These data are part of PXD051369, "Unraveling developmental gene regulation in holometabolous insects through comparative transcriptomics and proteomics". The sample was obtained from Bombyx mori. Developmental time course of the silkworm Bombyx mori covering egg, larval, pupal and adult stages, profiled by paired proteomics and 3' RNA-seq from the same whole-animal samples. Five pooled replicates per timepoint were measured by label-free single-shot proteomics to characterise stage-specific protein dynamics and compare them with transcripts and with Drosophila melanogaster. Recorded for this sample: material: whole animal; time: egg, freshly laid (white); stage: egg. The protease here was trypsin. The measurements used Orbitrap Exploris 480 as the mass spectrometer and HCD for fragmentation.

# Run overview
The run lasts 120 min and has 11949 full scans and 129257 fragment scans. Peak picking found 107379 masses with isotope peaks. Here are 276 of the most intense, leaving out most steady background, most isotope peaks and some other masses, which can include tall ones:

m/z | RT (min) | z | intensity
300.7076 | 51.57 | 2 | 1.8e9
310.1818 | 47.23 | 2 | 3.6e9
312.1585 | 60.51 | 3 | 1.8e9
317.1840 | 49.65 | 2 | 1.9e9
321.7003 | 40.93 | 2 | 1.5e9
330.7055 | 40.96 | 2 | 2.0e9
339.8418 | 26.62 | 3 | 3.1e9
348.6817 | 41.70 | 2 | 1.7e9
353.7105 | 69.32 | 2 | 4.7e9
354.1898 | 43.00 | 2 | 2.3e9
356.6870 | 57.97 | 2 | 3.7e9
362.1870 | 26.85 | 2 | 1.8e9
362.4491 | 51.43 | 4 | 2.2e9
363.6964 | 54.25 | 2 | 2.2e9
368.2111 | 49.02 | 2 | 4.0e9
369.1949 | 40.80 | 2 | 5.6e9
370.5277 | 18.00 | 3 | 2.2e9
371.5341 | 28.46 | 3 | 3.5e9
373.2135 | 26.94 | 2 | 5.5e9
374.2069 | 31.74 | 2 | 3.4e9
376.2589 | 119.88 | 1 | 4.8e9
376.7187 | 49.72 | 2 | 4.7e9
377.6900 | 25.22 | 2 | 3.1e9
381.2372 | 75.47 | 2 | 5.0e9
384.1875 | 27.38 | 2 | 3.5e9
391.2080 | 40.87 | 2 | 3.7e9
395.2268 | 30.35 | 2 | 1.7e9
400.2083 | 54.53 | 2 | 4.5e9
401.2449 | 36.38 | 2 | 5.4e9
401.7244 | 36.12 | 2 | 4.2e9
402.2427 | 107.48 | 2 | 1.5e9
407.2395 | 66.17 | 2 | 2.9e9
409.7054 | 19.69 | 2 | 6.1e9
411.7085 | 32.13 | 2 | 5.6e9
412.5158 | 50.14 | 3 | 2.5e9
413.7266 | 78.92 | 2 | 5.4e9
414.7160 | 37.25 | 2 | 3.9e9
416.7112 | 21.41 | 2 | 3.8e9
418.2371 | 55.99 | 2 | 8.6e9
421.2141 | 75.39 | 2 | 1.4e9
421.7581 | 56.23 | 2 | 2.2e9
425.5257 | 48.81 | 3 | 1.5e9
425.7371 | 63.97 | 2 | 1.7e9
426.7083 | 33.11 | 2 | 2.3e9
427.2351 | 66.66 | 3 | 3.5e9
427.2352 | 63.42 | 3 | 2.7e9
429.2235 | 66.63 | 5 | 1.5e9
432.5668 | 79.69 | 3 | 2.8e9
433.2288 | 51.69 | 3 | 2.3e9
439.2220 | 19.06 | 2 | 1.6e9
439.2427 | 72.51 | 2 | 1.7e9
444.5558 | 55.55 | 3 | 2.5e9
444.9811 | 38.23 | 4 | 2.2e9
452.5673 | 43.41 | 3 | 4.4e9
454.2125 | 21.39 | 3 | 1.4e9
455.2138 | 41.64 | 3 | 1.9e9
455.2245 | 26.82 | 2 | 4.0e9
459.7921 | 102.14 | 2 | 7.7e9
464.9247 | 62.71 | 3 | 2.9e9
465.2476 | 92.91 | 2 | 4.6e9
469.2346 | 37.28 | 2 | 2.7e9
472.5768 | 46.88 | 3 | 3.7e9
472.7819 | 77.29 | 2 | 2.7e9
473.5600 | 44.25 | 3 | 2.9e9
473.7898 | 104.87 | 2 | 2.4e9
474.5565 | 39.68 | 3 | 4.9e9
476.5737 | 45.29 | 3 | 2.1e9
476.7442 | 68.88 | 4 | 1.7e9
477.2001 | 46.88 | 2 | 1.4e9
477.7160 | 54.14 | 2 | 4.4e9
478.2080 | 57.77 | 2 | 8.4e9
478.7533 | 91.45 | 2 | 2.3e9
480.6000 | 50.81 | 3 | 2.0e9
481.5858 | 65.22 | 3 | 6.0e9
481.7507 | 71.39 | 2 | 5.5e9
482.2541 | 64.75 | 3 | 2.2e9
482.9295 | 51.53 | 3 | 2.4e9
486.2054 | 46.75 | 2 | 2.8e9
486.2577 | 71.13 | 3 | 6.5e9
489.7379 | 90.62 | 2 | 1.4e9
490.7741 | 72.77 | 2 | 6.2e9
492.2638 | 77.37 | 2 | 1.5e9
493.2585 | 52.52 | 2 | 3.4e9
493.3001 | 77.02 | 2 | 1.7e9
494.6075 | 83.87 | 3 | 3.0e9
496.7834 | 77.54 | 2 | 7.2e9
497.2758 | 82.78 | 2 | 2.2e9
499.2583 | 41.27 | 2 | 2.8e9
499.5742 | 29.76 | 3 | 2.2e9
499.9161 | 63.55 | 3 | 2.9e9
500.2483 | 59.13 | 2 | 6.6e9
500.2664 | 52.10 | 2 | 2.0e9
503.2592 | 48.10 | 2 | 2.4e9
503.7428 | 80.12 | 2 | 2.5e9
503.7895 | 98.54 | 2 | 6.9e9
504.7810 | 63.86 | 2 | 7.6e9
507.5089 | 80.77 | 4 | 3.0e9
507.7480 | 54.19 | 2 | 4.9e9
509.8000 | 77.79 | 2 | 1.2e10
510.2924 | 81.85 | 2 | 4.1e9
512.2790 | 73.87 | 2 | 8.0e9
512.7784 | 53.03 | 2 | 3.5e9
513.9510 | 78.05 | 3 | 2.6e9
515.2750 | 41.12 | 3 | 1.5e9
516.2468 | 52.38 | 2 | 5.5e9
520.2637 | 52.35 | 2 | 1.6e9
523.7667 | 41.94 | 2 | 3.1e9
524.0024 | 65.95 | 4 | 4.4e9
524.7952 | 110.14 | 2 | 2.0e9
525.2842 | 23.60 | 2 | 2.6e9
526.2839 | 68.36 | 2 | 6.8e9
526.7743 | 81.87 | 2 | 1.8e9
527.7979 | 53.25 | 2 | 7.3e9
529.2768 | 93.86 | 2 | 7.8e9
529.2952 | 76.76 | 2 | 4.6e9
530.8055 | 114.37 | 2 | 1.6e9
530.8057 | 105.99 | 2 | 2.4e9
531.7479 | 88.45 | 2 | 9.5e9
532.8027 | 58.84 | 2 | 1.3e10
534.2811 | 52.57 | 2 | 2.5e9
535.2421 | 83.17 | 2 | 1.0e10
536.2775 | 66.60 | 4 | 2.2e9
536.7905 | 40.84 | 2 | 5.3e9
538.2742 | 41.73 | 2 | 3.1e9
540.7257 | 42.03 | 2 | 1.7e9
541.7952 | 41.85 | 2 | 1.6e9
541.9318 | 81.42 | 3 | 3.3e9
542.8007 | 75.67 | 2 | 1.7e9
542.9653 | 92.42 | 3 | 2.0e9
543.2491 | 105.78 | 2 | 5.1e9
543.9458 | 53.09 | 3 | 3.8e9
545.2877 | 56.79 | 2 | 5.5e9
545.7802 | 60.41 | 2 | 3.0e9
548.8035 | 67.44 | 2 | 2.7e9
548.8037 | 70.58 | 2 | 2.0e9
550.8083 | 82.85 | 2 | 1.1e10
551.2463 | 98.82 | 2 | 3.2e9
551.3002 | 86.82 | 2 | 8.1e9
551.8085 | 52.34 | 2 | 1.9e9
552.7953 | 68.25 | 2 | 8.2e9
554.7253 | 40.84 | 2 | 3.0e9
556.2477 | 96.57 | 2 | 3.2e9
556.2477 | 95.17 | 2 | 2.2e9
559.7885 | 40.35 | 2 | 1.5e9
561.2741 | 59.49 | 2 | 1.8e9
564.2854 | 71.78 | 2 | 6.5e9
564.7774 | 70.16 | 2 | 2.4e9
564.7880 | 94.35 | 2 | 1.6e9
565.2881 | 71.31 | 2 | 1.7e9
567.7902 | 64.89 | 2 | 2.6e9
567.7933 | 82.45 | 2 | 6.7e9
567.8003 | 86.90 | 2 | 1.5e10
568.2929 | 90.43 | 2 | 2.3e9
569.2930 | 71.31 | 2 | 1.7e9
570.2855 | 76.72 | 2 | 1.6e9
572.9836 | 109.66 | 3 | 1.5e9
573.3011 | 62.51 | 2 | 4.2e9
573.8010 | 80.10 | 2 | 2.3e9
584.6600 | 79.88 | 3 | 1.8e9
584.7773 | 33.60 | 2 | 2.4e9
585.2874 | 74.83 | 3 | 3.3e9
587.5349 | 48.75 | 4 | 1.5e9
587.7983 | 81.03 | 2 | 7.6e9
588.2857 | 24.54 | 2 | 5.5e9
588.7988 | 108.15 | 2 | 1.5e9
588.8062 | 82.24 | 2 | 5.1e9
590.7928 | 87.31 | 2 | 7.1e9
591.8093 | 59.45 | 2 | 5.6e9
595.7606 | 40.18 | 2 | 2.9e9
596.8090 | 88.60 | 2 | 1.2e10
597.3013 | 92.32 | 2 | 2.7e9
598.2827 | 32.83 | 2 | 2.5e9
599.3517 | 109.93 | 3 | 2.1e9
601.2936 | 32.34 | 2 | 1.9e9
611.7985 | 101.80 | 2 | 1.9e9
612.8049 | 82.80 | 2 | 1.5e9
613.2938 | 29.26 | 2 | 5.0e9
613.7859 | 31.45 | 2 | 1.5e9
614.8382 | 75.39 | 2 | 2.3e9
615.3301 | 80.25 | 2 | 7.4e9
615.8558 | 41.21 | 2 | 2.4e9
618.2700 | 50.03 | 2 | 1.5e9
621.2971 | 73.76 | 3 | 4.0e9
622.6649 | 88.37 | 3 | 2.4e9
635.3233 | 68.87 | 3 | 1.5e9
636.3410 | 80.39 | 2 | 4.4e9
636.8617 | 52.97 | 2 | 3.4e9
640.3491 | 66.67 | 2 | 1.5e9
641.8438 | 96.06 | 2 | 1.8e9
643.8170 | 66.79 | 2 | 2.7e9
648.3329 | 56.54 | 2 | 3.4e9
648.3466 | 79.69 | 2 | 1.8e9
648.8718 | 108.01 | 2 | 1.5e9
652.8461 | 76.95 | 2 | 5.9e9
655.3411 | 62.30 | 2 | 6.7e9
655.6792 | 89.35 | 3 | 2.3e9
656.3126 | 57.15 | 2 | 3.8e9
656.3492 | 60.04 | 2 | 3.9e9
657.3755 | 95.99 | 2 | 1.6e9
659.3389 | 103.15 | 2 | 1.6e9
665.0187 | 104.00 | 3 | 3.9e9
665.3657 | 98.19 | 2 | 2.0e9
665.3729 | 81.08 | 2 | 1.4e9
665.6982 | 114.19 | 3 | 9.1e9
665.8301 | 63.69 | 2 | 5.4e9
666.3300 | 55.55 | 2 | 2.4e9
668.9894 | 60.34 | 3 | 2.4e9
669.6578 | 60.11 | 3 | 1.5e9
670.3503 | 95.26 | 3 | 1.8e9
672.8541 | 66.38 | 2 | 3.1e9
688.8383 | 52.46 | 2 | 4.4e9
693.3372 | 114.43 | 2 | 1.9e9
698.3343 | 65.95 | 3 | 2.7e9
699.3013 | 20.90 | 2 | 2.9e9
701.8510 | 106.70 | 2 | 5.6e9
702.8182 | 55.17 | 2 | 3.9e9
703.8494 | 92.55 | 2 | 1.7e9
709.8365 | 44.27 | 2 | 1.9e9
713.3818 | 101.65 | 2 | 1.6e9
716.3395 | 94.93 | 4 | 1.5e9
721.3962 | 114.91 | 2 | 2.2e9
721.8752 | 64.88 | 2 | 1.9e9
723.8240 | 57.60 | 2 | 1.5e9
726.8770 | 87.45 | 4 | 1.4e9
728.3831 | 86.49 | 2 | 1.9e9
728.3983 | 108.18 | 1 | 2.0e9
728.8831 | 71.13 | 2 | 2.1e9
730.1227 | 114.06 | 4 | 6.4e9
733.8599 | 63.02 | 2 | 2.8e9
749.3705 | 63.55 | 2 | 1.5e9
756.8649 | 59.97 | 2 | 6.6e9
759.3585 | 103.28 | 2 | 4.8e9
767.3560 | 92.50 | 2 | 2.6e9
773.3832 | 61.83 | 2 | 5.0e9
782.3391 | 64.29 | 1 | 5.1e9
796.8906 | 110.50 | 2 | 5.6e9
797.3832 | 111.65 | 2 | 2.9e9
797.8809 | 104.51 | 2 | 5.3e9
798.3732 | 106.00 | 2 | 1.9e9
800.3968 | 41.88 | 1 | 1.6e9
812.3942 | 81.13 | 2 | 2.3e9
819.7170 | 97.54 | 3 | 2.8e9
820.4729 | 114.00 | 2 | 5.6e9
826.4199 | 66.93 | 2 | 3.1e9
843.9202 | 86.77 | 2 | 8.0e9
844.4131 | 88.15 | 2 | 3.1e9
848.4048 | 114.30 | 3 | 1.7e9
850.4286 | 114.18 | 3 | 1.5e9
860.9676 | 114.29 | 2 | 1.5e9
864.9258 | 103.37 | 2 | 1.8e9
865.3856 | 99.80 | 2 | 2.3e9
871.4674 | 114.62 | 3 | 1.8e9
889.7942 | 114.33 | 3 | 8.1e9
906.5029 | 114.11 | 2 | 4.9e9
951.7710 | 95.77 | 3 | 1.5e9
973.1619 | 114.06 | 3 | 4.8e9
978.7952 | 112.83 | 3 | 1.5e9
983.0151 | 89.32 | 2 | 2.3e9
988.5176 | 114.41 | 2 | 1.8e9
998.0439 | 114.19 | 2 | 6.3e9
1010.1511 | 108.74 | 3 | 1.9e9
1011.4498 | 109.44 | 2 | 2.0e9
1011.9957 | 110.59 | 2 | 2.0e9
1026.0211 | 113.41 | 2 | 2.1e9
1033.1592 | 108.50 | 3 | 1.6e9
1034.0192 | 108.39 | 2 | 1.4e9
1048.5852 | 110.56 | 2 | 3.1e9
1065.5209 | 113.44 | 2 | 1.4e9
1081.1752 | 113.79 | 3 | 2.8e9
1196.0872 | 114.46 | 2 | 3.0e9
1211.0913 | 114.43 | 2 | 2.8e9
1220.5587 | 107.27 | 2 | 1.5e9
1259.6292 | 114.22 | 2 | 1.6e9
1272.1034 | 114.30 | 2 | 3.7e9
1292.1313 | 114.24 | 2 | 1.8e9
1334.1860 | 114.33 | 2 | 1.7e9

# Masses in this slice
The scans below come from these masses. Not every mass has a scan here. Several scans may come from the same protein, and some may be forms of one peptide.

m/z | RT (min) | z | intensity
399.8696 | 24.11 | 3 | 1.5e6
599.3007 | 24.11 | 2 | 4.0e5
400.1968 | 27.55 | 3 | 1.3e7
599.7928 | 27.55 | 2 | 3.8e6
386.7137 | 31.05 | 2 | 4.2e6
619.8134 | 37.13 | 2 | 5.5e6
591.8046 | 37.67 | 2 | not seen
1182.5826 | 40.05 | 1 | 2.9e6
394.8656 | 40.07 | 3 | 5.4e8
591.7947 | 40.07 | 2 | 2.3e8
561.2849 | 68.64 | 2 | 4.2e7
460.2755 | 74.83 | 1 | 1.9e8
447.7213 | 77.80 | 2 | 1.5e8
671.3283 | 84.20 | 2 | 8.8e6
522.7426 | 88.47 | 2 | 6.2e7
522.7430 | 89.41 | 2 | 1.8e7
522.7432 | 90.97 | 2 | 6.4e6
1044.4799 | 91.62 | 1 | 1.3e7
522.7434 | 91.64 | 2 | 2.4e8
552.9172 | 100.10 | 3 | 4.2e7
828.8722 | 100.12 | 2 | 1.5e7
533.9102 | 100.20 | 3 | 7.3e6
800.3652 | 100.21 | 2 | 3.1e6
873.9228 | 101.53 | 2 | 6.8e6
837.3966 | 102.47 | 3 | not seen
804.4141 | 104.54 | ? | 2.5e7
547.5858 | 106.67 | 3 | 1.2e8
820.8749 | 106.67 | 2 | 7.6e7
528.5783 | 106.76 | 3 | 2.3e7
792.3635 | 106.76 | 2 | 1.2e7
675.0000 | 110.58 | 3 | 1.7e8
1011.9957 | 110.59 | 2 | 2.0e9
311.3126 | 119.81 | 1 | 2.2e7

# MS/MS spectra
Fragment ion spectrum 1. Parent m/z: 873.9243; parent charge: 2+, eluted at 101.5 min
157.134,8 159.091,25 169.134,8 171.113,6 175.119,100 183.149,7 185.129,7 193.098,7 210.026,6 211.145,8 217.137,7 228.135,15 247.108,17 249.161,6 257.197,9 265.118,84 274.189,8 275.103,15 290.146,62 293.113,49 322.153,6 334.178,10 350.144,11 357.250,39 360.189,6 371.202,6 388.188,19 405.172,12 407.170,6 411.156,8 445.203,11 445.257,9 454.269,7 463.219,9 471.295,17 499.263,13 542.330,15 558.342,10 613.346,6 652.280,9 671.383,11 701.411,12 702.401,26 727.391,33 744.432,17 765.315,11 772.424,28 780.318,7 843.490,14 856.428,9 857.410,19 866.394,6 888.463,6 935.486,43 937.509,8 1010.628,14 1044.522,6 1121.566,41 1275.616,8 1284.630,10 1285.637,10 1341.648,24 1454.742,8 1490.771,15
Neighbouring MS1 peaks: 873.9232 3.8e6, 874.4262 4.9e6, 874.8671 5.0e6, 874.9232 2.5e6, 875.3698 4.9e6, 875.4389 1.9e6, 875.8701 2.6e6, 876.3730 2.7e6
Top hit: EYLGYWYTEANPLK
ID confidence: high
Protein: Vitellogenin (VG, Q27309)
Labelled peaks: 265.118: a2, 293.113: b2, 935.486: y8, 1121.566: y9, 357.250: y3, 772.424: y7, 159.091: W immonium, 1341.648: y11, 388.188: b3-H2O, 471.295: y4, 275.103: b2-H2O, 542.330: y5, 671.383: y6, 445.203: b4-H2O, 1285.637: y10 iso1, 334.178: int(YLG), 1284.630: y10, 463.219: b4, 211.145: int(PL), 1454.742: y12, 183.149: int(PL-CO), 454.269: y4-NH3, 407.170: int(GYW), 171.113: int(LG)

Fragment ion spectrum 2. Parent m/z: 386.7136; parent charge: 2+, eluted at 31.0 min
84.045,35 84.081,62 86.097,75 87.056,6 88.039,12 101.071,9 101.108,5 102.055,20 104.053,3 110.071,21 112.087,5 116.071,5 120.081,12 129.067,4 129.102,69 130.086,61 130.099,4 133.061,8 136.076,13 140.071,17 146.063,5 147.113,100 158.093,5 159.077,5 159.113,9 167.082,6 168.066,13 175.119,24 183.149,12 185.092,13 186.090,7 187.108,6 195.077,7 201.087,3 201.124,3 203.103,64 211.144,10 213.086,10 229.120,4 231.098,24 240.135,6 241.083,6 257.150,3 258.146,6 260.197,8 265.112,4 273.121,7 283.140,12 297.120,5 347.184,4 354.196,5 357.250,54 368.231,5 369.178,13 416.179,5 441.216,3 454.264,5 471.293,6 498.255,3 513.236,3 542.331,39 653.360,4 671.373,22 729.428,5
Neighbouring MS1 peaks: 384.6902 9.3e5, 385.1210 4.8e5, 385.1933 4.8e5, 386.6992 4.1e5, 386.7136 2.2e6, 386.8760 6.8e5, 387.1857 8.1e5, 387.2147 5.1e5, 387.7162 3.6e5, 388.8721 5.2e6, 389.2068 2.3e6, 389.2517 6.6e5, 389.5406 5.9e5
Against scan 1, the neutral mass is about 974.42 Da lighter. The peaks in common include scan 1's y3, y4, y5 and y6.
Top hit: TEANPLK
ID confidence: high
Protein: Vitellogenin (VG, Q27309)
Labelled peaks: 147.113: y1, 86.097: L/I immonium, 129.102: y1-H2O, 203.103: a2, 84.081: K-NH3 immonium, 130.086: y1-NH3, 357.250: y3, 542.331: y5, 84.045: E-H2O immonium, 231.098: b2, 671.373: y6, 102.055: E immonium, 183.149: int(PL-CO), 283.140: int(ANP), 213.086: b2-H2O, 211.144: int(PL), 260.197: y2, 87.056: N immonium, 471.293: y4, 416.179: b4, 101.108: K immonium, 454.264: y4-NH3, 653.360: y6-H2O, 201.087: int(EA), 513.236: b5

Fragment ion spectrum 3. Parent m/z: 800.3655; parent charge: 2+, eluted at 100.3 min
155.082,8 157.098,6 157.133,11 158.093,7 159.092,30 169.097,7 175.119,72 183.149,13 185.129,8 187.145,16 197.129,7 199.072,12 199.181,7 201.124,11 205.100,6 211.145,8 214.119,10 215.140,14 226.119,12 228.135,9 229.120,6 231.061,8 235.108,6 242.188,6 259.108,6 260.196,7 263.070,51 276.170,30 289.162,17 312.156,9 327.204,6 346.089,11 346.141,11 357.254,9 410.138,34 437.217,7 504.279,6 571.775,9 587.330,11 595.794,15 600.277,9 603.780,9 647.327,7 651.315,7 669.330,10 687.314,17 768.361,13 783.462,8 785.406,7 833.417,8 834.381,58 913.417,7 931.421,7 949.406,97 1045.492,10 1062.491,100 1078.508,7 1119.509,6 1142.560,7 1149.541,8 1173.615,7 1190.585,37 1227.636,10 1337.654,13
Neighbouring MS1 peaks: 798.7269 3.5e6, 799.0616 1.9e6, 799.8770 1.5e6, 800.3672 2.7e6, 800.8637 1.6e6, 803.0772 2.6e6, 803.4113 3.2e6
Top hit: M[Oxidation]DFKIDFSYFDR
ID confidence: high
Protein: Vitellogenin (VG, Q27309)
Labelled peaks: 1062.491: y8, 949.406: y7, 175.119: y1, 834.381: y6, 263.070: b2, 1190.585: y9, 410.138: b3, 276.170: int(FK), 687.314: y5, 595.794: y9²⁺, 1337.654: y10, 768.361: parent-CH4SO²⁺, 199.072: b2-CH4SO, 346.141: b3-CH4SO, 201.124: int(ID-CO), 669.330: y10²⁺, 600.277: y4, 158.093: y1-NH3, 437.217: y3, 913.417: b7, 651.315: b5, 504.279: int(DFKI), 242.188: int(KI), 229.120: int(ID), 235.108: int(FS)

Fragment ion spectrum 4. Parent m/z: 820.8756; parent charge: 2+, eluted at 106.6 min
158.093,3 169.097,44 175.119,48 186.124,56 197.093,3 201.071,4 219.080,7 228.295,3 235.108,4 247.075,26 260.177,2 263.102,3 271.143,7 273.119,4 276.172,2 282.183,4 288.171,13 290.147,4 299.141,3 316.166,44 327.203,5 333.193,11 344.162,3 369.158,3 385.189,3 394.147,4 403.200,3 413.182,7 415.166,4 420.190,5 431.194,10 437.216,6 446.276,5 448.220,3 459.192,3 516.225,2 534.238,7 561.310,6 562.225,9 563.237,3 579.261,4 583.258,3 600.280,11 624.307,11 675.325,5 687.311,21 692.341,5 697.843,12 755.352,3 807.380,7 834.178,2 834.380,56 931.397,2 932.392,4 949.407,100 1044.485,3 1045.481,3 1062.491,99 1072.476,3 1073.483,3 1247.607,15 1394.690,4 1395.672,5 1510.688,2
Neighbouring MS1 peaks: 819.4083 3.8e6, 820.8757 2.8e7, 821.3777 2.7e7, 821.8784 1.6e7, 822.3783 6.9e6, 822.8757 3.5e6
Relative to scan 3, the neutral mass is about 41.02 Da heavier. Recurring here: that scan's y1, y3, y4, y5, y6, y7 and y8. Moved by the same mass: scan 3's b5 to 692.341.
Top hit: MDFK[Carbamidomethyl]IDFSYFDR
ID confidence: fairly high
Protein: Vitellogenin (VG, Q27309)
Labelled peaks: 949.407: y7, 1062.491: y8, 834.380: y6, 175.119: y1, 247.075: b2, 687.311: y5, 1247.607: y9, 697.843: y10²⁺, 333.193: int(FK[Carbamidomethyl]), 624.307: y9²⁺, 600.280: y4, 807.380: b6, 219.080: a2, 437.216: y3, 692.341: b5, 675.325: b5-NH3, 446.276: int(FK[Carbamidomethyl]I), 420.190: y3-NH3, 290.147: y2, 579.261: b4, 235.108: int(FS), 273.119: y2-NH3, 394.147: b3, 755.352: y11²⁺, 158.093: y1-NH3, 263.102: int(DF), 1045.481: y8-H2O iso1, 448.220: int(DFK[Carbamidomethyl]), 1044.485: y8-H2O, 583.258: y4-NH3, 931.397: y7-H2O

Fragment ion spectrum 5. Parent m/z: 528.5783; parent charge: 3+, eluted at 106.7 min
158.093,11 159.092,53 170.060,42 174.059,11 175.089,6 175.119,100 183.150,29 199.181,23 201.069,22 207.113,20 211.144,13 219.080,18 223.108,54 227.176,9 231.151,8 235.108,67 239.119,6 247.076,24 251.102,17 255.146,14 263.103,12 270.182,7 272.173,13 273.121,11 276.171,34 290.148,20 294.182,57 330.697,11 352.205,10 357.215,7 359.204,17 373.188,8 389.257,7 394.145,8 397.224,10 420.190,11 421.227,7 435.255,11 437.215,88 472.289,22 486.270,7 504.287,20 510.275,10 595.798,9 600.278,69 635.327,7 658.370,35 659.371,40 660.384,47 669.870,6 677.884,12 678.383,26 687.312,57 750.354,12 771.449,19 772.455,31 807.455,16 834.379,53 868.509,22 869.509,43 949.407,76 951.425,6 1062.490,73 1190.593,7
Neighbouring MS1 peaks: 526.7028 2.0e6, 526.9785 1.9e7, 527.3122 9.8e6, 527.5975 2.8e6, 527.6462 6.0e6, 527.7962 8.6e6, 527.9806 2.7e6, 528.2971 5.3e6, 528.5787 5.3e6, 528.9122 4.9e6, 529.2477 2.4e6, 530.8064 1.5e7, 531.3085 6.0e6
Against scan 4, the neutral mass is about 57.02 Da lighter. The peaks in common include that scan's y1, y2, y3, y4, y5, y6, y7 and y8. Shifted by that mass, divided by the ion's charge: scan 4's b5 to 635.327, b6 to 750.354, y9 to 1190.593, y9²⁺ to 595.798.
Top hit: MDFKIDFSYFDR
ID confidence: high
Protein: Vitellogenin (VG, Q27309)
Labelled peaks: 175.119: y1, 437.215: y3, 949.407: y7, 1062.490: y8, 600.278: y4, 235.108: int(FS), 687.312: y5, 223.108: int(SY-CO), 834.379: y6, 276.171: int(FK), 247.076: b2, 207.113: int(FS-CO), 290.148: y2, 504.287: int(DFKI), 219.080: a2, 251.102: int(SY), 263.103: int(DF), 750.354: b6, 420.190: y3-NH3, 273.121: y2-NH3, 158.093: y1-NH3, 595.798: y9²⁺, 394.145: b3, 635.327: b5, 389.257: int(FKI), 1190.593: y9, 357.215: int(KID)

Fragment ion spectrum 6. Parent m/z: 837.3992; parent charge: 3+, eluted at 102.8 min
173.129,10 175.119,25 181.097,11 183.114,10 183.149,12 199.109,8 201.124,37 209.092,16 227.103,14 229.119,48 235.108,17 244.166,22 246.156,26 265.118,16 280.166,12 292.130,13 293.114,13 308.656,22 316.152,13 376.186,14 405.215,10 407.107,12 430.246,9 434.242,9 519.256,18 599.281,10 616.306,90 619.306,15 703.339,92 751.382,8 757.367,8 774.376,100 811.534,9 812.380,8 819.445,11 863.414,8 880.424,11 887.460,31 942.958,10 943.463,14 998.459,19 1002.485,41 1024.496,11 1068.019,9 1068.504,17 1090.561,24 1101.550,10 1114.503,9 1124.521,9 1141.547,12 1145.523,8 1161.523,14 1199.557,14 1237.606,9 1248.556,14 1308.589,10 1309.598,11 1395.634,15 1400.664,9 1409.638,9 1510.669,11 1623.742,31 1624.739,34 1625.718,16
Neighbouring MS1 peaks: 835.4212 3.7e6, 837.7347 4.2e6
Top hit: IDFSYFDRTYTVDIASPSGEAR
ID confidence: high
Protein: Vitellogenin (VG, Q27309)
Labelled peaks: 774.376: y8, 703.339: y7, 616.306: y6, 229.119: b2, 1002.485: y10, 201.124: a2, 1624.739: b13 iso1, 887.460: y9, 1623.742: b13, 246.156: y2, 175.119: y1, 308.656: y6²⁺, 519.256: y5, 1068.504: b19²⁺, 235.108: int(FS), 265.118: int(TY), 943.463: y17²⁺ iso1, 376.186: b3, 316.152: int(TVD), 1141.547: y20²⁺, 1309.598: b10 iso1, 1024.496: y18²⁺, 942.958: y17²⁺, 1308.589: b10, 599.281: y6-NH3, 1101.550: y11, 1409.638: b11, 1068.019: y19²⁺, 1124.521: b20-NH3²⁺, 812.380: b13²⁺, 1145.523: b9

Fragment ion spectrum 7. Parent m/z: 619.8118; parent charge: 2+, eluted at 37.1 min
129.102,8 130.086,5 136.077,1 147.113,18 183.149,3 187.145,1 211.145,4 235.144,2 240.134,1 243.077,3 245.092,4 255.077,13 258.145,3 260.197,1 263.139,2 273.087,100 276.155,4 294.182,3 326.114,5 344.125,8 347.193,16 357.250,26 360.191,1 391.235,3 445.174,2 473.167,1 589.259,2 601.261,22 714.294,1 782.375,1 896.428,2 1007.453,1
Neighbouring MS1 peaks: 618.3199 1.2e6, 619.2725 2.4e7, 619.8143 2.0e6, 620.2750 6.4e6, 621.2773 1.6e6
Top hit: LTQNGK[Carbamidomethyl]MDFK
ID confidence: very low
Other contenders: LTQNGKM[Carbamidomethyl]DFK [very low]
The fragments leave the site open.
Protein: Vitellogenin (VG, Q27309), if the peptide is right
Labelled peaks for the leading candidate: 147.113: y1, 129.102: y1-H2O, 130.086: y1-NH3, 294.182: y2, 896.428: y7, 187.145: a2, 1007.453: y8-NH3, 782.375: y6

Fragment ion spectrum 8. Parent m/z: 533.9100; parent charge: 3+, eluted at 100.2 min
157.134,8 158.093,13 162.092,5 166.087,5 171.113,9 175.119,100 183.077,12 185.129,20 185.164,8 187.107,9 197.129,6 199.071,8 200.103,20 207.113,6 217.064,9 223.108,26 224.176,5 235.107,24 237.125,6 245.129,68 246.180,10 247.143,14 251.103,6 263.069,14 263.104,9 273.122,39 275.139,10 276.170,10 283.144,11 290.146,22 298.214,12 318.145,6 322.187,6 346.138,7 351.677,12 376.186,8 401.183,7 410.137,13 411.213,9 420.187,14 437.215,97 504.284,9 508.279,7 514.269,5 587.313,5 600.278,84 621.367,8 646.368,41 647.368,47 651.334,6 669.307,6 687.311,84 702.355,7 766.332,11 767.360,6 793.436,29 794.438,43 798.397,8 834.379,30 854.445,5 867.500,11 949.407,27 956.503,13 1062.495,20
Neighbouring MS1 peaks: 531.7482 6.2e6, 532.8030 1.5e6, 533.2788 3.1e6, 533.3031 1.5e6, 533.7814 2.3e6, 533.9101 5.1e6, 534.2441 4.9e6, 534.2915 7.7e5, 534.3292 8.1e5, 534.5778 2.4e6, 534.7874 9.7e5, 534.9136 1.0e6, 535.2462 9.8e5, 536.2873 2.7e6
The same neutral mass as scan 3, in a different charge state and at about the same time. Shared peaks include that scan's b3, y1, y3, y4, y5, y6, y7 and y8.
Top hit: M[Oxidation]DFKIDFSYFDR
ID confidence: high
Protein: Vitellogenin (VG, Q27309)
Labelled peaks: 175.119: y1, 437.215: y3, 687.311: y5, 600.278: y4, 273.122: y2-NH3, 834.379: y6, 949.407: y7, 223.108: int(SY-CO), 235.107: int(FS), 290.146: y2, 1062.495: y8, 263.069: b2, 420.187: y3-NH3, 158.093: y1-NH3, 410.137: b3, 276.170: int(FK), 263.104: int(DF), 504.284: int(DFKI), 199.071: b2-CH4SO, 376.186: int(IDF), 346.138: b3-CH4SO, 251.103: int(SY), 669.307: y5-H2O, 207.113: int(FS-CO)

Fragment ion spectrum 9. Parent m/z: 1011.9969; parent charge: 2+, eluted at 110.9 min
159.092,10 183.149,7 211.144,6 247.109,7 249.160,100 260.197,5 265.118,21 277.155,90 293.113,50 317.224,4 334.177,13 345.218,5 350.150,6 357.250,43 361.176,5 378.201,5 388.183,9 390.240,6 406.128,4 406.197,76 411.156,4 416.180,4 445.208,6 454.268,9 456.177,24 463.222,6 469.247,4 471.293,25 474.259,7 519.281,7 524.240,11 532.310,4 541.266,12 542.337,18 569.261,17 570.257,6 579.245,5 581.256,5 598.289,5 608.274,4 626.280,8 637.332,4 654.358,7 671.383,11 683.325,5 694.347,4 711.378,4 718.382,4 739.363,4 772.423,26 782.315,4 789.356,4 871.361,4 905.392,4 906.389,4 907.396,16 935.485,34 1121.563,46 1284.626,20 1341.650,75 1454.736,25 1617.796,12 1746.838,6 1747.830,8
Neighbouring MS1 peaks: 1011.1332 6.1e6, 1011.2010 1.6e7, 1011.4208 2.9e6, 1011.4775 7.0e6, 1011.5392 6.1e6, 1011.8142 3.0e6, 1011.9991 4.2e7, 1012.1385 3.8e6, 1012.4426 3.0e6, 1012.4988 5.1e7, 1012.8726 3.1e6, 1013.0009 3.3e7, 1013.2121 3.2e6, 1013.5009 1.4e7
Against scan 1, this peptide measures about 276.15 Da heavier. Shared peaks include scan 1's y3, y4, y7, y8, y9, y10, y11 and y12. Shifted by that mass: that scan's b2 to 569.261 (b4 here), b4 to 739.363 (b6 here).
Top hit: LYEYLGYWYTEANPLK
ID confidence: high
Protein: Vitellogenin (VG, Q27309)
Labelled peaks: 249.160: a2, 277.155: b2, 406.197: b3, 1341.650: y11, 293.113: int(YE), 1121.563: y9, 357.250: y3, 935.485: y8, 772.423: y7, 471.293: y4, 1454.736: y12, 456.177: int(YEY), 265.118: int(YT), 1284.626: y10, 569.261: b4, 334.177: int(YLG), 541.266: a4, 1617.796: y13, 159.092: W immonium, 388.183: b3-H2O, 454.268: y4-NH3, 1747.830: y14 iso1, 183.149: int(PL-CO), 247.109: int(YT-H2O), 211.144: int(PL), 463.222: int(EYLG), 1746.838: y14, 350.150: int(YW), 260.197: y2, 378.201: a3, 416.180: int(TEAN), 739.363: b6

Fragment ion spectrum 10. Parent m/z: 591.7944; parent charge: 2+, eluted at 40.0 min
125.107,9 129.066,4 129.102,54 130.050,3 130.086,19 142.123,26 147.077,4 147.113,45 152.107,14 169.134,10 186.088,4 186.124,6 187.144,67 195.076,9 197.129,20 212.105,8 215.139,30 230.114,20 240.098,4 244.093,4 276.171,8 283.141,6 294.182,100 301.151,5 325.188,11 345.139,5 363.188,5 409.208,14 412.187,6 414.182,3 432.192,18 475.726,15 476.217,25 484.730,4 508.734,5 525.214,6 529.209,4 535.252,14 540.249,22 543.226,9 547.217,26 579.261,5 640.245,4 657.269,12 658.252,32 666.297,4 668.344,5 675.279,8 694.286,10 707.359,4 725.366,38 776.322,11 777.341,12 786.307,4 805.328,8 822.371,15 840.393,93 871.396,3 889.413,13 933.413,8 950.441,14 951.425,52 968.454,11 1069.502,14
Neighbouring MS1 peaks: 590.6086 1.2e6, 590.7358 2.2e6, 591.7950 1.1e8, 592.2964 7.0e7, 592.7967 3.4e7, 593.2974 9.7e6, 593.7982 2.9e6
Top hit: LTQN[Deamidated]GKMDFK
ID confidence: high
Protein: Vitellogenin (VG, Q27309)
Labelled peaks: 294.182: y2, 840.393: y7, 187.144: a2, 129.102: y1-H2O, 951.425: y8-NH3, 147.113: y1, 725.366: y6, 215.139: b2, 476.217: y8-NH3²⁺, 540.249: y4, 230.114: int(TQ), 197.129: b2-H2O, 130.086: y1-NH3, 432.192: int(N[Deamidated]GKM), 475.726: y8-H2O²⁺, 535.252: y9²⁺, 409.208: y3, 950.441: y8-H2O, 1069.502: y9, 889.413: b8, 968.454: y8, 325.188: b3-H2O, 276.171: y2-H2O, 212.105: int(TQ-H2O), 412.187: y7-NH3²⁺, 186.124: int(GK), 668.344: y5, 363.188: y6²⁺, 301.151: int(N[Deamidated]GK), 345.139: int(TQN[Deamidated]), 484.730: y8²⁺, 244.093: int(QN[Deamidated]), 707.359: y6-H2O, 871.396: b8-H2O

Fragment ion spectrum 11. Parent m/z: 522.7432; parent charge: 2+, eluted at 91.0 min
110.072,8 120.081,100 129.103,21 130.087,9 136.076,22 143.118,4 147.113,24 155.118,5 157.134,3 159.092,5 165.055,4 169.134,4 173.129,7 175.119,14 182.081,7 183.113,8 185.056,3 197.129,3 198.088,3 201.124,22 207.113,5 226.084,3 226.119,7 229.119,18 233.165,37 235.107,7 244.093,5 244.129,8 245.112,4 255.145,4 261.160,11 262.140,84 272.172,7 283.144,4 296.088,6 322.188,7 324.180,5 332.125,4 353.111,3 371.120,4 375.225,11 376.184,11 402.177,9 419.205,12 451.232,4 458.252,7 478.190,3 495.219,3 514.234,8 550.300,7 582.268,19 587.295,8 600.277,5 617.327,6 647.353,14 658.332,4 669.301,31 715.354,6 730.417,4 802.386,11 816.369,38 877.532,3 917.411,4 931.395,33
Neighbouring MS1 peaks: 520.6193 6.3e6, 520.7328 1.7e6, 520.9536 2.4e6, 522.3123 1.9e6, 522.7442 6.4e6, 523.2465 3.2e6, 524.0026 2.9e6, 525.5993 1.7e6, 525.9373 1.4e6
Compared with scan 6, the neutral mass is about 1465.70 Da lighter. The peaks in common include that scan's b2, b3 and y1.
Top hit: IDFSYFD[Dehydrated]R
ID confidence: fairly high
Protein: Vitellogenin (VG, Q27309)
Labelled peaks: 120.081: F immonium, 816.369: y6, 931.395: y7, 669.301: y5, 201.124: a2, 136.076: Y immonium, 582.268: y4, 229.119: b2, 175.119: y1, 419.205: y3, 376.184: b3, 402.177: y3-NH3, 514.234: parent-NH3²⁺, 235.107: int(FS), 207.113: int(FS-CO)

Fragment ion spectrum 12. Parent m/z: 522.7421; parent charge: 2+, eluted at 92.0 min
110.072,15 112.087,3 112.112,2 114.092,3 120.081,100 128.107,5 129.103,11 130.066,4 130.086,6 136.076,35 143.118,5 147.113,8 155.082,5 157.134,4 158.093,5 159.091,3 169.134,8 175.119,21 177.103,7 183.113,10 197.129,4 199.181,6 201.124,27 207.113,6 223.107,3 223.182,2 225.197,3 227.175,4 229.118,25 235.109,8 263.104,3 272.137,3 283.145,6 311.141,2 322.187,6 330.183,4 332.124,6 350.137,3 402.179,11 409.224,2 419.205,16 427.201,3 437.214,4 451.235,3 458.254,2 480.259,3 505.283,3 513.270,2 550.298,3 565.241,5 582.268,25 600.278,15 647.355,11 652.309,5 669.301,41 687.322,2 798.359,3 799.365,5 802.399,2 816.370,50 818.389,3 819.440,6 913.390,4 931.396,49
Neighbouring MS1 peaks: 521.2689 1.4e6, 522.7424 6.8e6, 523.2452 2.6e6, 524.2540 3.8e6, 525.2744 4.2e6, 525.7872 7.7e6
Same precursor as scan 11. Recurring here: scan 11's b2, y1, y3, y4, y5, y6 and y7.
Top hit: IDFSYFD[Dehydrated]R
ID confidence: fairly high
Protein: Vitellogenin (VG, Q27309)
Labelled peaks: 120.081: F immonium, 816.370: y6, 931.396: y7, 669.301: y5, 136.076: Y immonium, 201.124: a2, 229.118: b2, 582.268: y4, 175.119: y1, 419.205: y3, 402.179: y3-NH3, 235.109: int(FS), 283.145: int(YF-CO), 332.124: int(DFS-H2O), 207.113: int(FS-CO), 565.241: y4-NH3, 158.093: y1-NH3, 913.390: y7-H2O, 798.359: y6-H2O, 272.137: y2, 263.104: int(DF), 350.137: int(DFS), 112.087: R-NH3 immonium, 311.141: int(YF)

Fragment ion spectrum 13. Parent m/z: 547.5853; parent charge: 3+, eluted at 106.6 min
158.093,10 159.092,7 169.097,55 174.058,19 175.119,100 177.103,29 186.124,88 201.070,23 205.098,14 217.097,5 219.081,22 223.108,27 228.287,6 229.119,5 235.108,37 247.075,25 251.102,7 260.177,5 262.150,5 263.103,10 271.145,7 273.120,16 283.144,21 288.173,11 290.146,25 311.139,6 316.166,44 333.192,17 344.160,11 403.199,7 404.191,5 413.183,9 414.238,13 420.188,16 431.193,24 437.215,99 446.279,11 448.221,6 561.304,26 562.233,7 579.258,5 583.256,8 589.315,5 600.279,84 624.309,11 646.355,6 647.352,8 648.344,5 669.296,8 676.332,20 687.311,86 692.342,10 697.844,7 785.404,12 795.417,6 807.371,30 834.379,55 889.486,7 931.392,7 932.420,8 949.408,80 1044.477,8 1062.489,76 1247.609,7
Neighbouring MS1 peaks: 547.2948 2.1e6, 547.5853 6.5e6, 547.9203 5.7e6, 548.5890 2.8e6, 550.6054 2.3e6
The same neutral mass as scan 4, at another charge and at about the same time. The peaks in common include scan 4's y4, y5, y6, y7, y8, y9, y9²⁺ and y10²⁺.
Top hit: MDFK[Carbamidomethyl]IDFSYFDR
ID confidence: fairly high
Protein: Vitellogenin (VG, Q27309)
Labelled peaks: 175.119: y1, 437.215: y3, 687.311: y5, 600.279: y4, 949.408: y7, 1062.489: y8, 834.379: y6, 235.108: int(FS), 807.371: b6, 223.108: int(SY-CO), 561.304: int(DFK[Carbamidomethyl]I), 290.146: y2, 247.075: b2, 219.081: a2, 283.144: int(YF-CO), 333.192: int(FK[Carbamidomethyl]), 420.188: y3-NH3, 273.120: y2-NH3, 414.238: int(K[Carbamidomethyl]ID), 344.160: y5²⁺, 624.309: y9²⁺, 446.279: int(FK[Carbamidomethyl]I), 692.342: b5, 158.093: y1-NH3, 263.103: int(DF), 1044.477: y8-H2O, 669.296: y5-H2O, 583.256: y4-NH3, 697.844: y10²⁺, 1247.609: y9, 562.233: b4-NH3, 931.392: y7-H2O, 251.102: int(SY), 311.139: int(YF), 448.221: int(DFK[Carbamidomethyl]), 229.119: int(ID), 217.097: int(FS-H2O), 579.258: b4, 404.191: b6²⁺

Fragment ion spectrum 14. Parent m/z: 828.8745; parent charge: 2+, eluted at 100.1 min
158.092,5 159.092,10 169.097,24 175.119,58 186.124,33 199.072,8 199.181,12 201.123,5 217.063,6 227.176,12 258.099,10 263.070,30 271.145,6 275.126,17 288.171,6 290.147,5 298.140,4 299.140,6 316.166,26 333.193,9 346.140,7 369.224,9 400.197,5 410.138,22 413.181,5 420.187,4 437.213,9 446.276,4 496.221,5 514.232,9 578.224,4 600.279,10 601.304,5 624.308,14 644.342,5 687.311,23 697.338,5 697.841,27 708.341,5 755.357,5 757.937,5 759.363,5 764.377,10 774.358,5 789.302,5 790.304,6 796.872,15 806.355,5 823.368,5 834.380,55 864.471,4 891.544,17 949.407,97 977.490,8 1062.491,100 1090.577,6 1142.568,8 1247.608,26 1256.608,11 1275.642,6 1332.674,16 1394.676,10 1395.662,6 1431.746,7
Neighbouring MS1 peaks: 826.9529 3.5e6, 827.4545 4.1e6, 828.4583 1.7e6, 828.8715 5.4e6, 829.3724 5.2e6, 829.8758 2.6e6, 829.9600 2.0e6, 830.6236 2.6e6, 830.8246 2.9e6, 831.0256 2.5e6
Compared with scan 3, this peptide measures about 57.02 Da heavier. Shared peaks include scan 3's b3, y1, y3, y4, y5, y6, y7 and y8. Moved by the same mass, divided by the ion's charge: scan 3's b5 to 708.341, y9 to 1247.608, y9²⁺ to 624.308, y10 to 1394.676, y10²⁺ to 697.841.
Top hit: M[Oxidation]DFK[Carbamidomethyl]IDFSYFDR
ID confidence: fairly high
Protein: Vitellogenin (VG, Q27309)
Labelled peaks: 1062.491: y8, 949.407: y7, 175.119: y1, 834.380: y6, 263.070: b2, 697.841: y10²⁺, 1247.608: y9, 687.311: y5, 410.138: b3, 796.872: parent-CH4SO²⁺, 624.308: y9²⁺, 1394.676: y10, 600.279: y4, 437.213: y3, 333.193: int(FK[Carbamidomethyl]), 199.072: b2-CH4SO, 346.140: b3-CH4SO, 708.341: b5, 290.147: y2, 158.092: y1-NH3, 644.342: b5-CH4SO, 755.357: y11²⁺, 759.363: b6-CH4SO, 823.368: b6, 420.187: y3-NH3, 446.276: int(FK[Carbamidomethyl]I), 578.224: b4-NH3

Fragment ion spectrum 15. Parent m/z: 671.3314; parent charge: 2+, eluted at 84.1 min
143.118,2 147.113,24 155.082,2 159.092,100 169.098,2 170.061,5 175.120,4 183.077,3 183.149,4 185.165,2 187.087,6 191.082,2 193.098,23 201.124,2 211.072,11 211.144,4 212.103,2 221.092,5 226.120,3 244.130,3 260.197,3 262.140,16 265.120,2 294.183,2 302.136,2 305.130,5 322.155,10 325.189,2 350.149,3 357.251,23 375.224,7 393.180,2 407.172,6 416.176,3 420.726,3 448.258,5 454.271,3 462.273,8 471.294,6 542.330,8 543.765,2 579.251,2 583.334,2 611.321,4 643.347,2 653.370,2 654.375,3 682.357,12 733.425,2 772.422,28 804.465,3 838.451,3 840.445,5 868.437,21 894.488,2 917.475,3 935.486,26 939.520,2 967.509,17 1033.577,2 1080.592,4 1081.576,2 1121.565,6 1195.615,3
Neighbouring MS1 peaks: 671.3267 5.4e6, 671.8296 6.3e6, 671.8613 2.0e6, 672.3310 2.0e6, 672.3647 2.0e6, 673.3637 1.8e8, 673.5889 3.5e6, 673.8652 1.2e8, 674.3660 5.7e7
Against scan 1, this peptide measures about 405.19 Da lighter. Shared peaks include that scan's y3, y4, y5, y7, y8 and y9.
Top hit: GYWYTEANPLK
ID confidence: high
Protein: Vitellogenin (VG, Q27309)
Labelled peaks: 159.092: W immonium, 772.422: y7, 935.486: y8, 147.113: y1, 193.098: a2, 357.251: y3, 322.155: int(YW-CO), 542.330: y5, 1121.565: y9, 471.294: y4, 407.172: b3, 221.092: b2, 183.149: int(PL-CO), 211.144: int(PL), 260.197: y2, 917.475: y8-H2O, 350.149: int(YW), 454.271: y4-NH3, 416.176: int(TEAN), 653.370: y6-H2O, 212.103: int(NP), 302.136: int(TEA), 265.120: int(YT), 325.189: int(NPL)

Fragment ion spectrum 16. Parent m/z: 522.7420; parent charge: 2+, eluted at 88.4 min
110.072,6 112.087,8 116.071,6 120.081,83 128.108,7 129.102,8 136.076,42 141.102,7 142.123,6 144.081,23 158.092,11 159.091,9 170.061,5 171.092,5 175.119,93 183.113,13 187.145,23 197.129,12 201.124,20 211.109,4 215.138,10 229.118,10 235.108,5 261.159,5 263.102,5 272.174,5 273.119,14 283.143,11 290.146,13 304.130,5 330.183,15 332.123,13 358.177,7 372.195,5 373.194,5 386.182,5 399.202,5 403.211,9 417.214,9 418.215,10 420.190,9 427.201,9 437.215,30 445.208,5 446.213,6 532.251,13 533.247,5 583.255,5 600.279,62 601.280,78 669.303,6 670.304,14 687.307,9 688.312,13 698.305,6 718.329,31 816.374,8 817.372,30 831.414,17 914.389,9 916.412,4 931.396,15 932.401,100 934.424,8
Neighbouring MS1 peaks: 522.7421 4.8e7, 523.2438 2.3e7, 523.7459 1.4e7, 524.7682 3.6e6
Top hit: ID[Dehydrated]FSYFDR
ID confidence: low
Other contenders: IDFS[Dehydrated]YFDR [low]
The fragments leave the site open.
Protein: Vitellogenin (VG, Q27309)
Labelled peaks for the leading candidate: 175.119: y1, 120.081: F immonium, 600.279: y4, 136.076: Y immonium, 437.215: y3, 931.396: y7, 330.183: a3, 273.119: y2-NH3, 183.113: a2, 290.146: y2, 332.123: int(D[Dehydrated]FS), 158.092: y1-NH3, 420.190: y3-NH3, 417.214: a4, 687.307: y5, 427.201: b4-H2O, 816.374: y6-H2O, 112.087: R-NH3 immonium, 358.177: b3, 669.303: y5-H2O, 583.255: y4-NH3, 263.102: int(FD), 445.208: b4, 235.108: int(FS), 211.109: b2

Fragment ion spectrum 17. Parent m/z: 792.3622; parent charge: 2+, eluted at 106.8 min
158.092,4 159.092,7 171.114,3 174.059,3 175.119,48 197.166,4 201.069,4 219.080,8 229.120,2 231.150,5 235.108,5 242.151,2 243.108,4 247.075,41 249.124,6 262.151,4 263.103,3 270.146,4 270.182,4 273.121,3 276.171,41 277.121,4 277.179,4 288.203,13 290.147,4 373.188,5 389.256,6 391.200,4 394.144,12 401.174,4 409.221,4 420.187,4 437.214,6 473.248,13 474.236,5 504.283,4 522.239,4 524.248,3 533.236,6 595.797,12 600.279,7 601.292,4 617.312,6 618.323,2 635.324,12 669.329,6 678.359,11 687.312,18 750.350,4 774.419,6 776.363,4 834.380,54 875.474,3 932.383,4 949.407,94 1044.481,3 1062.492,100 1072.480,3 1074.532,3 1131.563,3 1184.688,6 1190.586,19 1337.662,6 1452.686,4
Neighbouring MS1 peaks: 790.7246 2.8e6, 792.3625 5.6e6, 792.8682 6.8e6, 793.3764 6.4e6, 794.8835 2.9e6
The same neutral mass as scan 5, in a different charge state and at about the same time. Recurring here: scan 5's y3, y4, y5, y6, y7, y8, y9 and y9²⁺.
Top hit: MDFKIDFSYFDR
ID confidence: high
Protein: Vitellogenin (VG, Q27309)
Labelled peaks: 1062.492: y8, 949.407: y7, 834.380: y6, 175.119: y1, 247.075: b2, 276.171: int(FK), 1190.586: y9, 687.312: y5, 394.144: b3, 635.324: b5, 595.797: y9²⁺, 219.080: a2, 600.279: y4, 617.312: b5-H2O, 669.329: y10²⁺, 1337.662: y10, 437.214: y3, 389.256: int(FKI), 235.108: int(FS), 504.283: int(DFKI), 522.239: b4, 158.092: y1-NH3, 420.187: y3-NH3, 750.350: b6, 290.147: y2, 932.383: y7-NH3, 391.200: int(DFK), 1452.686: y11, 273.121: y2-NH3, 1044.481: y8-H2O, 263.103: int(DF), 229.120: int(ID)

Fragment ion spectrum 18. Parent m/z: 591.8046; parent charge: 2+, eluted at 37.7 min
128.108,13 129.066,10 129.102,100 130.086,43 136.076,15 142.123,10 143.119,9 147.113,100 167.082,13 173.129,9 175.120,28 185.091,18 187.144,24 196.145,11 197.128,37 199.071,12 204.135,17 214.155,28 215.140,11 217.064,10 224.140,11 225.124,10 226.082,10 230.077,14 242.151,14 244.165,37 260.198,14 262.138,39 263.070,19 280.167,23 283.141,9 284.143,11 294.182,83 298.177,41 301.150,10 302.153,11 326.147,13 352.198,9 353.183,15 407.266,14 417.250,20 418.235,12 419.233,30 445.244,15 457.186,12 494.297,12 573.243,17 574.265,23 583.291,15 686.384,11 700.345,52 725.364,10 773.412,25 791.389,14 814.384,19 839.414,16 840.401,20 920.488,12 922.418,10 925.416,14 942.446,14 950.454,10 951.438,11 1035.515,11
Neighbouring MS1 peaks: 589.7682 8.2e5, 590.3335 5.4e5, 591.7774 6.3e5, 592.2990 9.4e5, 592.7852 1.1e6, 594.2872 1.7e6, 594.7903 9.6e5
Top hit: LTQNGKMDFK at M+1
ID confidence: high
Protein: Vitellogenin (VG, Q27309)
Labelled peaks: 129.102: y1-H2O, 147.113: y1, 294.182: y2, 130.086: y1-NH3, 197.128: b2-H2O, 773.412: b7, 187.144: a2, 839.414: y7, 215.140: b2, 950.454: y8-NH3, 725.364: y6

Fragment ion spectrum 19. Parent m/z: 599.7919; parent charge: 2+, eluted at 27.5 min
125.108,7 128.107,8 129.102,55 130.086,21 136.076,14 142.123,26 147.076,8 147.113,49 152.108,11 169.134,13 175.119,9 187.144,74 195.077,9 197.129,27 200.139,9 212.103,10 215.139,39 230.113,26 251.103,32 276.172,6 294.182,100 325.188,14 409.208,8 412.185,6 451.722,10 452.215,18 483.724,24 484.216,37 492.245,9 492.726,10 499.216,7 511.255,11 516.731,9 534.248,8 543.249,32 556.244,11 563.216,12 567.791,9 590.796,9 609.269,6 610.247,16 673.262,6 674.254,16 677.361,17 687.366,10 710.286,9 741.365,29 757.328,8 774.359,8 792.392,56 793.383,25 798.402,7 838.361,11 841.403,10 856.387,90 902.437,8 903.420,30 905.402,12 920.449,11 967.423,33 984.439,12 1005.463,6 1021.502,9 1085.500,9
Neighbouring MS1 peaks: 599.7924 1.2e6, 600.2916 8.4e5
Compared with scan 10, the neutral mass is about 16.00 Da heavier. The peaks in common include that scan's b2, y1, y2 and y3. Shifted by that mass: scan 10's b8 to 905.402, y4 to 556.244, y6 to 741.365, y7 to 856.387, y8 to 984.439.
Top hit: LTQN[Deamidated]GKM[Oxidation]DFK
ID confidence: high
Protein: Vitellogenin (VG, Q27309)
Labelled peaks: 294.182: y2, 856.387: y7, 187.144: a2, 792.392: y7-CH4SO, 129.102: y1-H2O, 147.113: y1, 215.139: b2, 484.216: y8-NH3²⁺, 967.423: y8-NH3, 543.249: y9²⁺, 741.365: y6, 197.129: b2-H2O, 230.113: int(TQ), 483.724: y8-H2O²⁺, 130.086: y1-NH3, 677.361: y6-CH4SO, 325.188: b3-H2O, 984.439: y8, 905.402: b8, 920.449: y8-CH4SO, 511.255: y9-CH4SO²⁺, 556.244: y4, 492.726: y8²⁺, 212.103: int(TQ-H2O), 841.403: b8-CH4SO, 1021.502: y9-CH4SO, 492.245: y4-CH4SO, 567.791: parent-CH4SO²⁺, 1085.500: y9, 534.248: y9-H2O²⁺, 409.208: y3, 276.172: y2-H2O

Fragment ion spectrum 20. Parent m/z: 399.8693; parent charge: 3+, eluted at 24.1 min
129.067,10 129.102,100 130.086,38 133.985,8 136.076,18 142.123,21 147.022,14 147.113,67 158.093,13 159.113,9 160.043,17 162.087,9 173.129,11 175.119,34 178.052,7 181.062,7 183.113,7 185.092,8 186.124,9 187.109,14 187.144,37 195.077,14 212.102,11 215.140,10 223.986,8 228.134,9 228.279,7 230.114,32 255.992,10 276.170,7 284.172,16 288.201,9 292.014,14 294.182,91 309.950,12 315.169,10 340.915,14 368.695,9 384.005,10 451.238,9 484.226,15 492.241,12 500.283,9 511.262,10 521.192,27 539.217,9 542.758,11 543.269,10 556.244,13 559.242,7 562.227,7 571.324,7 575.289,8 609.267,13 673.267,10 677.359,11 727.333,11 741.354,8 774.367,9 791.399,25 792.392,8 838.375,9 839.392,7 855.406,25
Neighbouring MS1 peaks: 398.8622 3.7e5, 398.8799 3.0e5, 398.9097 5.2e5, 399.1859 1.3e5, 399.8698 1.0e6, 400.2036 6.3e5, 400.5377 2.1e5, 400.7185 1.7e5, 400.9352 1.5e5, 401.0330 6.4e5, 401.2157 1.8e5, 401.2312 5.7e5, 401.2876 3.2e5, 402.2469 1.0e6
Against scan 19, this peptide measures about 0.98 Da lighter. Shared peaks include that scan's b2, y1, y2, y4 and y6. Moved by the same mass, divided by the ion's charge: that scan's y7 to 855.406, y8²⁺ to 492.241, y9²⁺ to 542.758.
Top hit: LTQNGKM[Oxidation]DFK
ID confidence: high
Protein: Vitellogenin (VG, Q27309)
Labelled peaks: 129.102: y1-H2O, 294.182: y2, 147.113: y1, 130.086: y1-NH3, 187.144: a2, 855.406: y7, 556.244: y4, 492.241: y8²⁺, 542.758: y9²⁺, 677.359: y6-CH4SO, 215.140: b2, 539.217: y4-NH3, 838.375: y7-NH3, 741.354: y6, 276.170: y2-H2O

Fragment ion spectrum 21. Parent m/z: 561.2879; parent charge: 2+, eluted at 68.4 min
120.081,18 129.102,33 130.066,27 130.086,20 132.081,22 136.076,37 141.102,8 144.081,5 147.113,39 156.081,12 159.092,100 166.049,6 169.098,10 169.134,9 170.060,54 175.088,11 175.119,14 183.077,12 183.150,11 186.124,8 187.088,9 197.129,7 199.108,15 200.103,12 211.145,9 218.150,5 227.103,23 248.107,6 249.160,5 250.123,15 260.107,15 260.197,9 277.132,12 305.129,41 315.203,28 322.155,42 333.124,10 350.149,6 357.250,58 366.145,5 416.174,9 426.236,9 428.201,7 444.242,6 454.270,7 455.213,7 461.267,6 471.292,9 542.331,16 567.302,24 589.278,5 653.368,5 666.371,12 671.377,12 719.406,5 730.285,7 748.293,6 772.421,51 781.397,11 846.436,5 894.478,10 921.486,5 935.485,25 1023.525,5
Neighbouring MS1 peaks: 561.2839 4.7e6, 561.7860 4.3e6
Against scan 15, this peptide measures about 220.09 Da lighter. Recurring here: that scan's y1, y2, y3, y4, y5, y7 and y8.
Top hit: WYTEANPLK
ID confidence: high
Protein: Vitellogenin (VG, Q27309)
Labelled peaks: 159.092: W immonium, 357.250: y3, 772.421: y7, 322.155: a2, 147.113: y1, 136.076: Y immonium, 129.102: y1-H2O, 935.485: y8, 130.086: y1-NH3, 542.331: y5, 671.377: y6, 183.150: int(PL-CO), 471.292: y4, 211.145: int(PL), 260.197: y2, 454.270: y4-NH3, 748.293: b6-NH3, 350.149: b2, 653.368: y6-H2O

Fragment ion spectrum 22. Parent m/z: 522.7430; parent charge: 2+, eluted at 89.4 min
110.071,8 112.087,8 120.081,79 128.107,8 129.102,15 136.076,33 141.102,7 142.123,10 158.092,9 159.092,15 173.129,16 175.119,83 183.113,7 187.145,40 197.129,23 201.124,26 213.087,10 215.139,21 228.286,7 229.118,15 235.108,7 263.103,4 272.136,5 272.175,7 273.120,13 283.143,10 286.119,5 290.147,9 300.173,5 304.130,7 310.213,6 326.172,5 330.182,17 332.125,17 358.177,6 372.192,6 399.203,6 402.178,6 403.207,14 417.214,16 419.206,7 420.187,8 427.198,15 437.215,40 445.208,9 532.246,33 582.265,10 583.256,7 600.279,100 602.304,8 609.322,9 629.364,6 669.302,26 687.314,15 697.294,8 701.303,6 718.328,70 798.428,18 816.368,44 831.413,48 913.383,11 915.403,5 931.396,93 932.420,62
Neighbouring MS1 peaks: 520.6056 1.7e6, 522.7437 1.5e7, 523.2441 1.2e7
The same precursor as scan 11, but 2 min earlier. A modification may sit on another residue here, which would move the fragments between the two sites. Recurring here: that scan's b2, y1, y5, y6 and y7.
Top hit: IDFS[Dehydrated]YFDR
ID confidence: medium
Protein: Vitellogenin (VG, Q27309), if the peptide is right
Labelled peaks: 600.279: y4, 931.396: y7, 175.119: y1, 120.081: F immonium, 816.368: y6, 437.215: y3, 136.076: Y immonium, 669.302: y5, 201.124: a2, 332.125: int(DFS[Dehydrated]), 417.214: a4, 229.118: b2, 427.198: b4-H2O, 273.120: y2-NH3, 913.383: y7-H2O, 582.265: y4-H2O, 158.092: y1-NH3, 290.147: y2, 445.208: b4, 420.187: y3-NH3, 112.087: R-NH3 immonium, 235.108: int(DF-CO), 583.256: y4-NH3, 419.206: y3-H2O, 358.177: b3-H2O, 272.136: y2-H2O, 263.103: int(DF)

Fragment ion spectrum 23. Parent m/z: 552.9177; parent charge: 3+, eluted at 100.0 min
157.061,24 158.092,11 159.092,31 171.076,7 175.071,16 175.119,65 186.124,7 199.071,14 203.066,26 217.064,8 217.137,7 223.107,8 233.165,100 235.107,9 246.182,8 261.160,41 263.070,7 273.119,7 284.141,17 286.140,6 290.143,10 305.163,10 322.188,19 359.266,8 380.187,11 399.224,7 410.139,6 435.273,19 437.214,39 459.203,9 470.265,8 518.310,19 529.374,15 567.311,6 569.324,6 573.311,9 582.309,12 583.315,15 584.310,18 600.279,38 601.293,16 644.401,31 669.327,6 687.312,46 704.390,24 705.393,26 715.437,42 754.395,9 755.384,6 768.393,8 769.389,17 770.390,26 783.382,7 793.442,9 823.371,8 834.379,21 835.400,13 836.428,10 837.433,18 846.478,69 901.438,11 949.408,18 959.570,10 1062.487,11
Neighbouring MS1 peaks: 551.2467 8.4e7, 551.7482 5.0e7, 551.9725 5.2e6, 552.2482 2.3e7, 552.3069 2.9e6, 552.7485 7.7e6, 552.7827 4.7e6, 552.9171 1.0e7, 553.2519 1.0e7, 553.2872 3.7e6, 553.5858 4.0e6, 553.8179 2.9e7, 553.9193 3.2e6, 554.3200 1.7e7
The same neutral mass as scan 14, at another charge and at about the same time. Recurring here: scan 14's y1, y2, y3, y4, y5, y6, y7 and y8.
Top hit: M[Oxidation]DFK[Carbamidomethyl]IDFSYFDR
ID confidence: medium
Protein: Vitellogenin (VG, Q27309), if the peptide is right
Labelled peaks: 175.119: y1, 687.312: y5, 437.214: y3, 600.279: y4, 834.379: y6, 949.408: y7, 199.071: b2-CH4SO, 1062.487: y8, 158.092: y1-NH3, 290.143: y2, 823.371: b6, 263.070: b2, 273.119: y2-NH3, 410.139: b3

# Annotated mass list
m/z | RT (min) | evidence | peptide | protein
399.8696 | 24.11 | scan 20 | LTQNGKM[Oxidation]DFK | VG
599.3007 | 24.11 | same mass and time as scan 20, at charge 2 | LTQNGKM[Oxidation]DFK | VG
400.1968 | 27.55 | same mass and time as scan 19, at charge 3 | LTQN[Deamidated]GKM[Oxidation]DFK | VG
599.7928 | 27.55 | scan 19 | LTQN[Deamidated]GKM[Oxidation]DFK | VG
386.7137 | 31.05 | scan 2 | TEANPLK | VG
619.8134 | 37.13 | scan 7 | LTQNGK[Carbamidomethyl]MDFK (only a guess) | VG, if the peptide is right
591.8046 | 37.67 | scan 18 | LTQNGKMDFK at M+1 | VG
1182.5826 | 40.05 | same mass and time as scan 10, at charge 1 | LTQN[Deamidated]GKMDFK | VG
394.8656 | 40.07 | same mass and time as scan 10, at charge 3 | LTQN[Deamidated]GKMDFK | VG
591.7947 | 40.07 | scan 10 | LTQN[Deamidated]GKMDFK | VG
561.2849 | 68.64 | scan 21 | WYTEANPLK | VG
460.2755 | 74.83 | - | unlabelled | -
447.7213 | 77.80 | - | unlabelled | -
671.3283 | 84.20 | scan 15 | GYWYTEANPLK | VG
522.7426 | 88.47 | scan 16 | ID[Dehydrated]FSYFDR (site uncertain) | VG
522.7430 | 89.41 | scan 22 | IDFS[Dehydrated]YFDR (uncertain) | VG, if the peptide is right
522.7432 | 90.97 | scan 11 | IDFSYFD[Dehydrated]R | VG
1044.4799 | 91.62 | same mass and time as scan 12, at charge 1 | IDFSYFD[Dehydrated]R | VG
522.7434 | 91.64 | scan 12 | IDFSYFD[Dehydrated]R | VG
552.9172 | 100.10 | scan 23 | M[Oxidation]DFK[Carbamidomethyl]IDFSYFDR (uncertain) | VG, if the peptide is right
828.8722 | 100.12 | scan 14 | M[Oxidation]DFK[Carbamidomethyl]IDFSYFDR | VG
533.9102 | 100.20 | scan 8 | M[Oxidation]DFKIDFSYFDR | VG
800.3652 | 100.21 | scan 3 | M[Oxidation]DFKIDFSYFDR | VG
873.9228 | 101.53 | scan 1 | EYLGYWYTEANPLK | VG
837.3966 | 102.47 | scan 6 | IDFSYFDRTYTVDIASPSGEAR | VG
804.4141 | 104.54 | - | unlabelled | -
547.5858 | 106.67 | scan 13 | MDFK[Carbamidomethyl]IDFSYFDR | VG
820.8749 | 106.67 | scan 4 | MDFK[Carbamidomethyl]IDFSYFDR | VG
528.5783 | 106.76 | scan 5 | MDFKIDFSYFDR | VG
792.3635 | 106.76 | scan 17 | MDFKIDFSYFDR | VG
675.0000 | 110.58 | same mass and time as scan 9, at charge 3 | LYEYLGYWYTEANPLK | VG
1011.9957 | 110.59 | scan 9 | LYEYLGYWYTEANPLK | VG
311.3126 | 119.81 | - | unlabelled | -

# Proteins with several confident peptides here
- Scans 1, 2, 3, 4, 5, 6, 8, 9, 10, 11, 12, 13, 14, 15, 16, 17, 18, 19, 20 and 21: 9 peptides of Vitellogenin (VG, Q27309). These scans cover residues 1365-1412 of its 1782 residues. Scans 7, 22 and 23 may belong here too.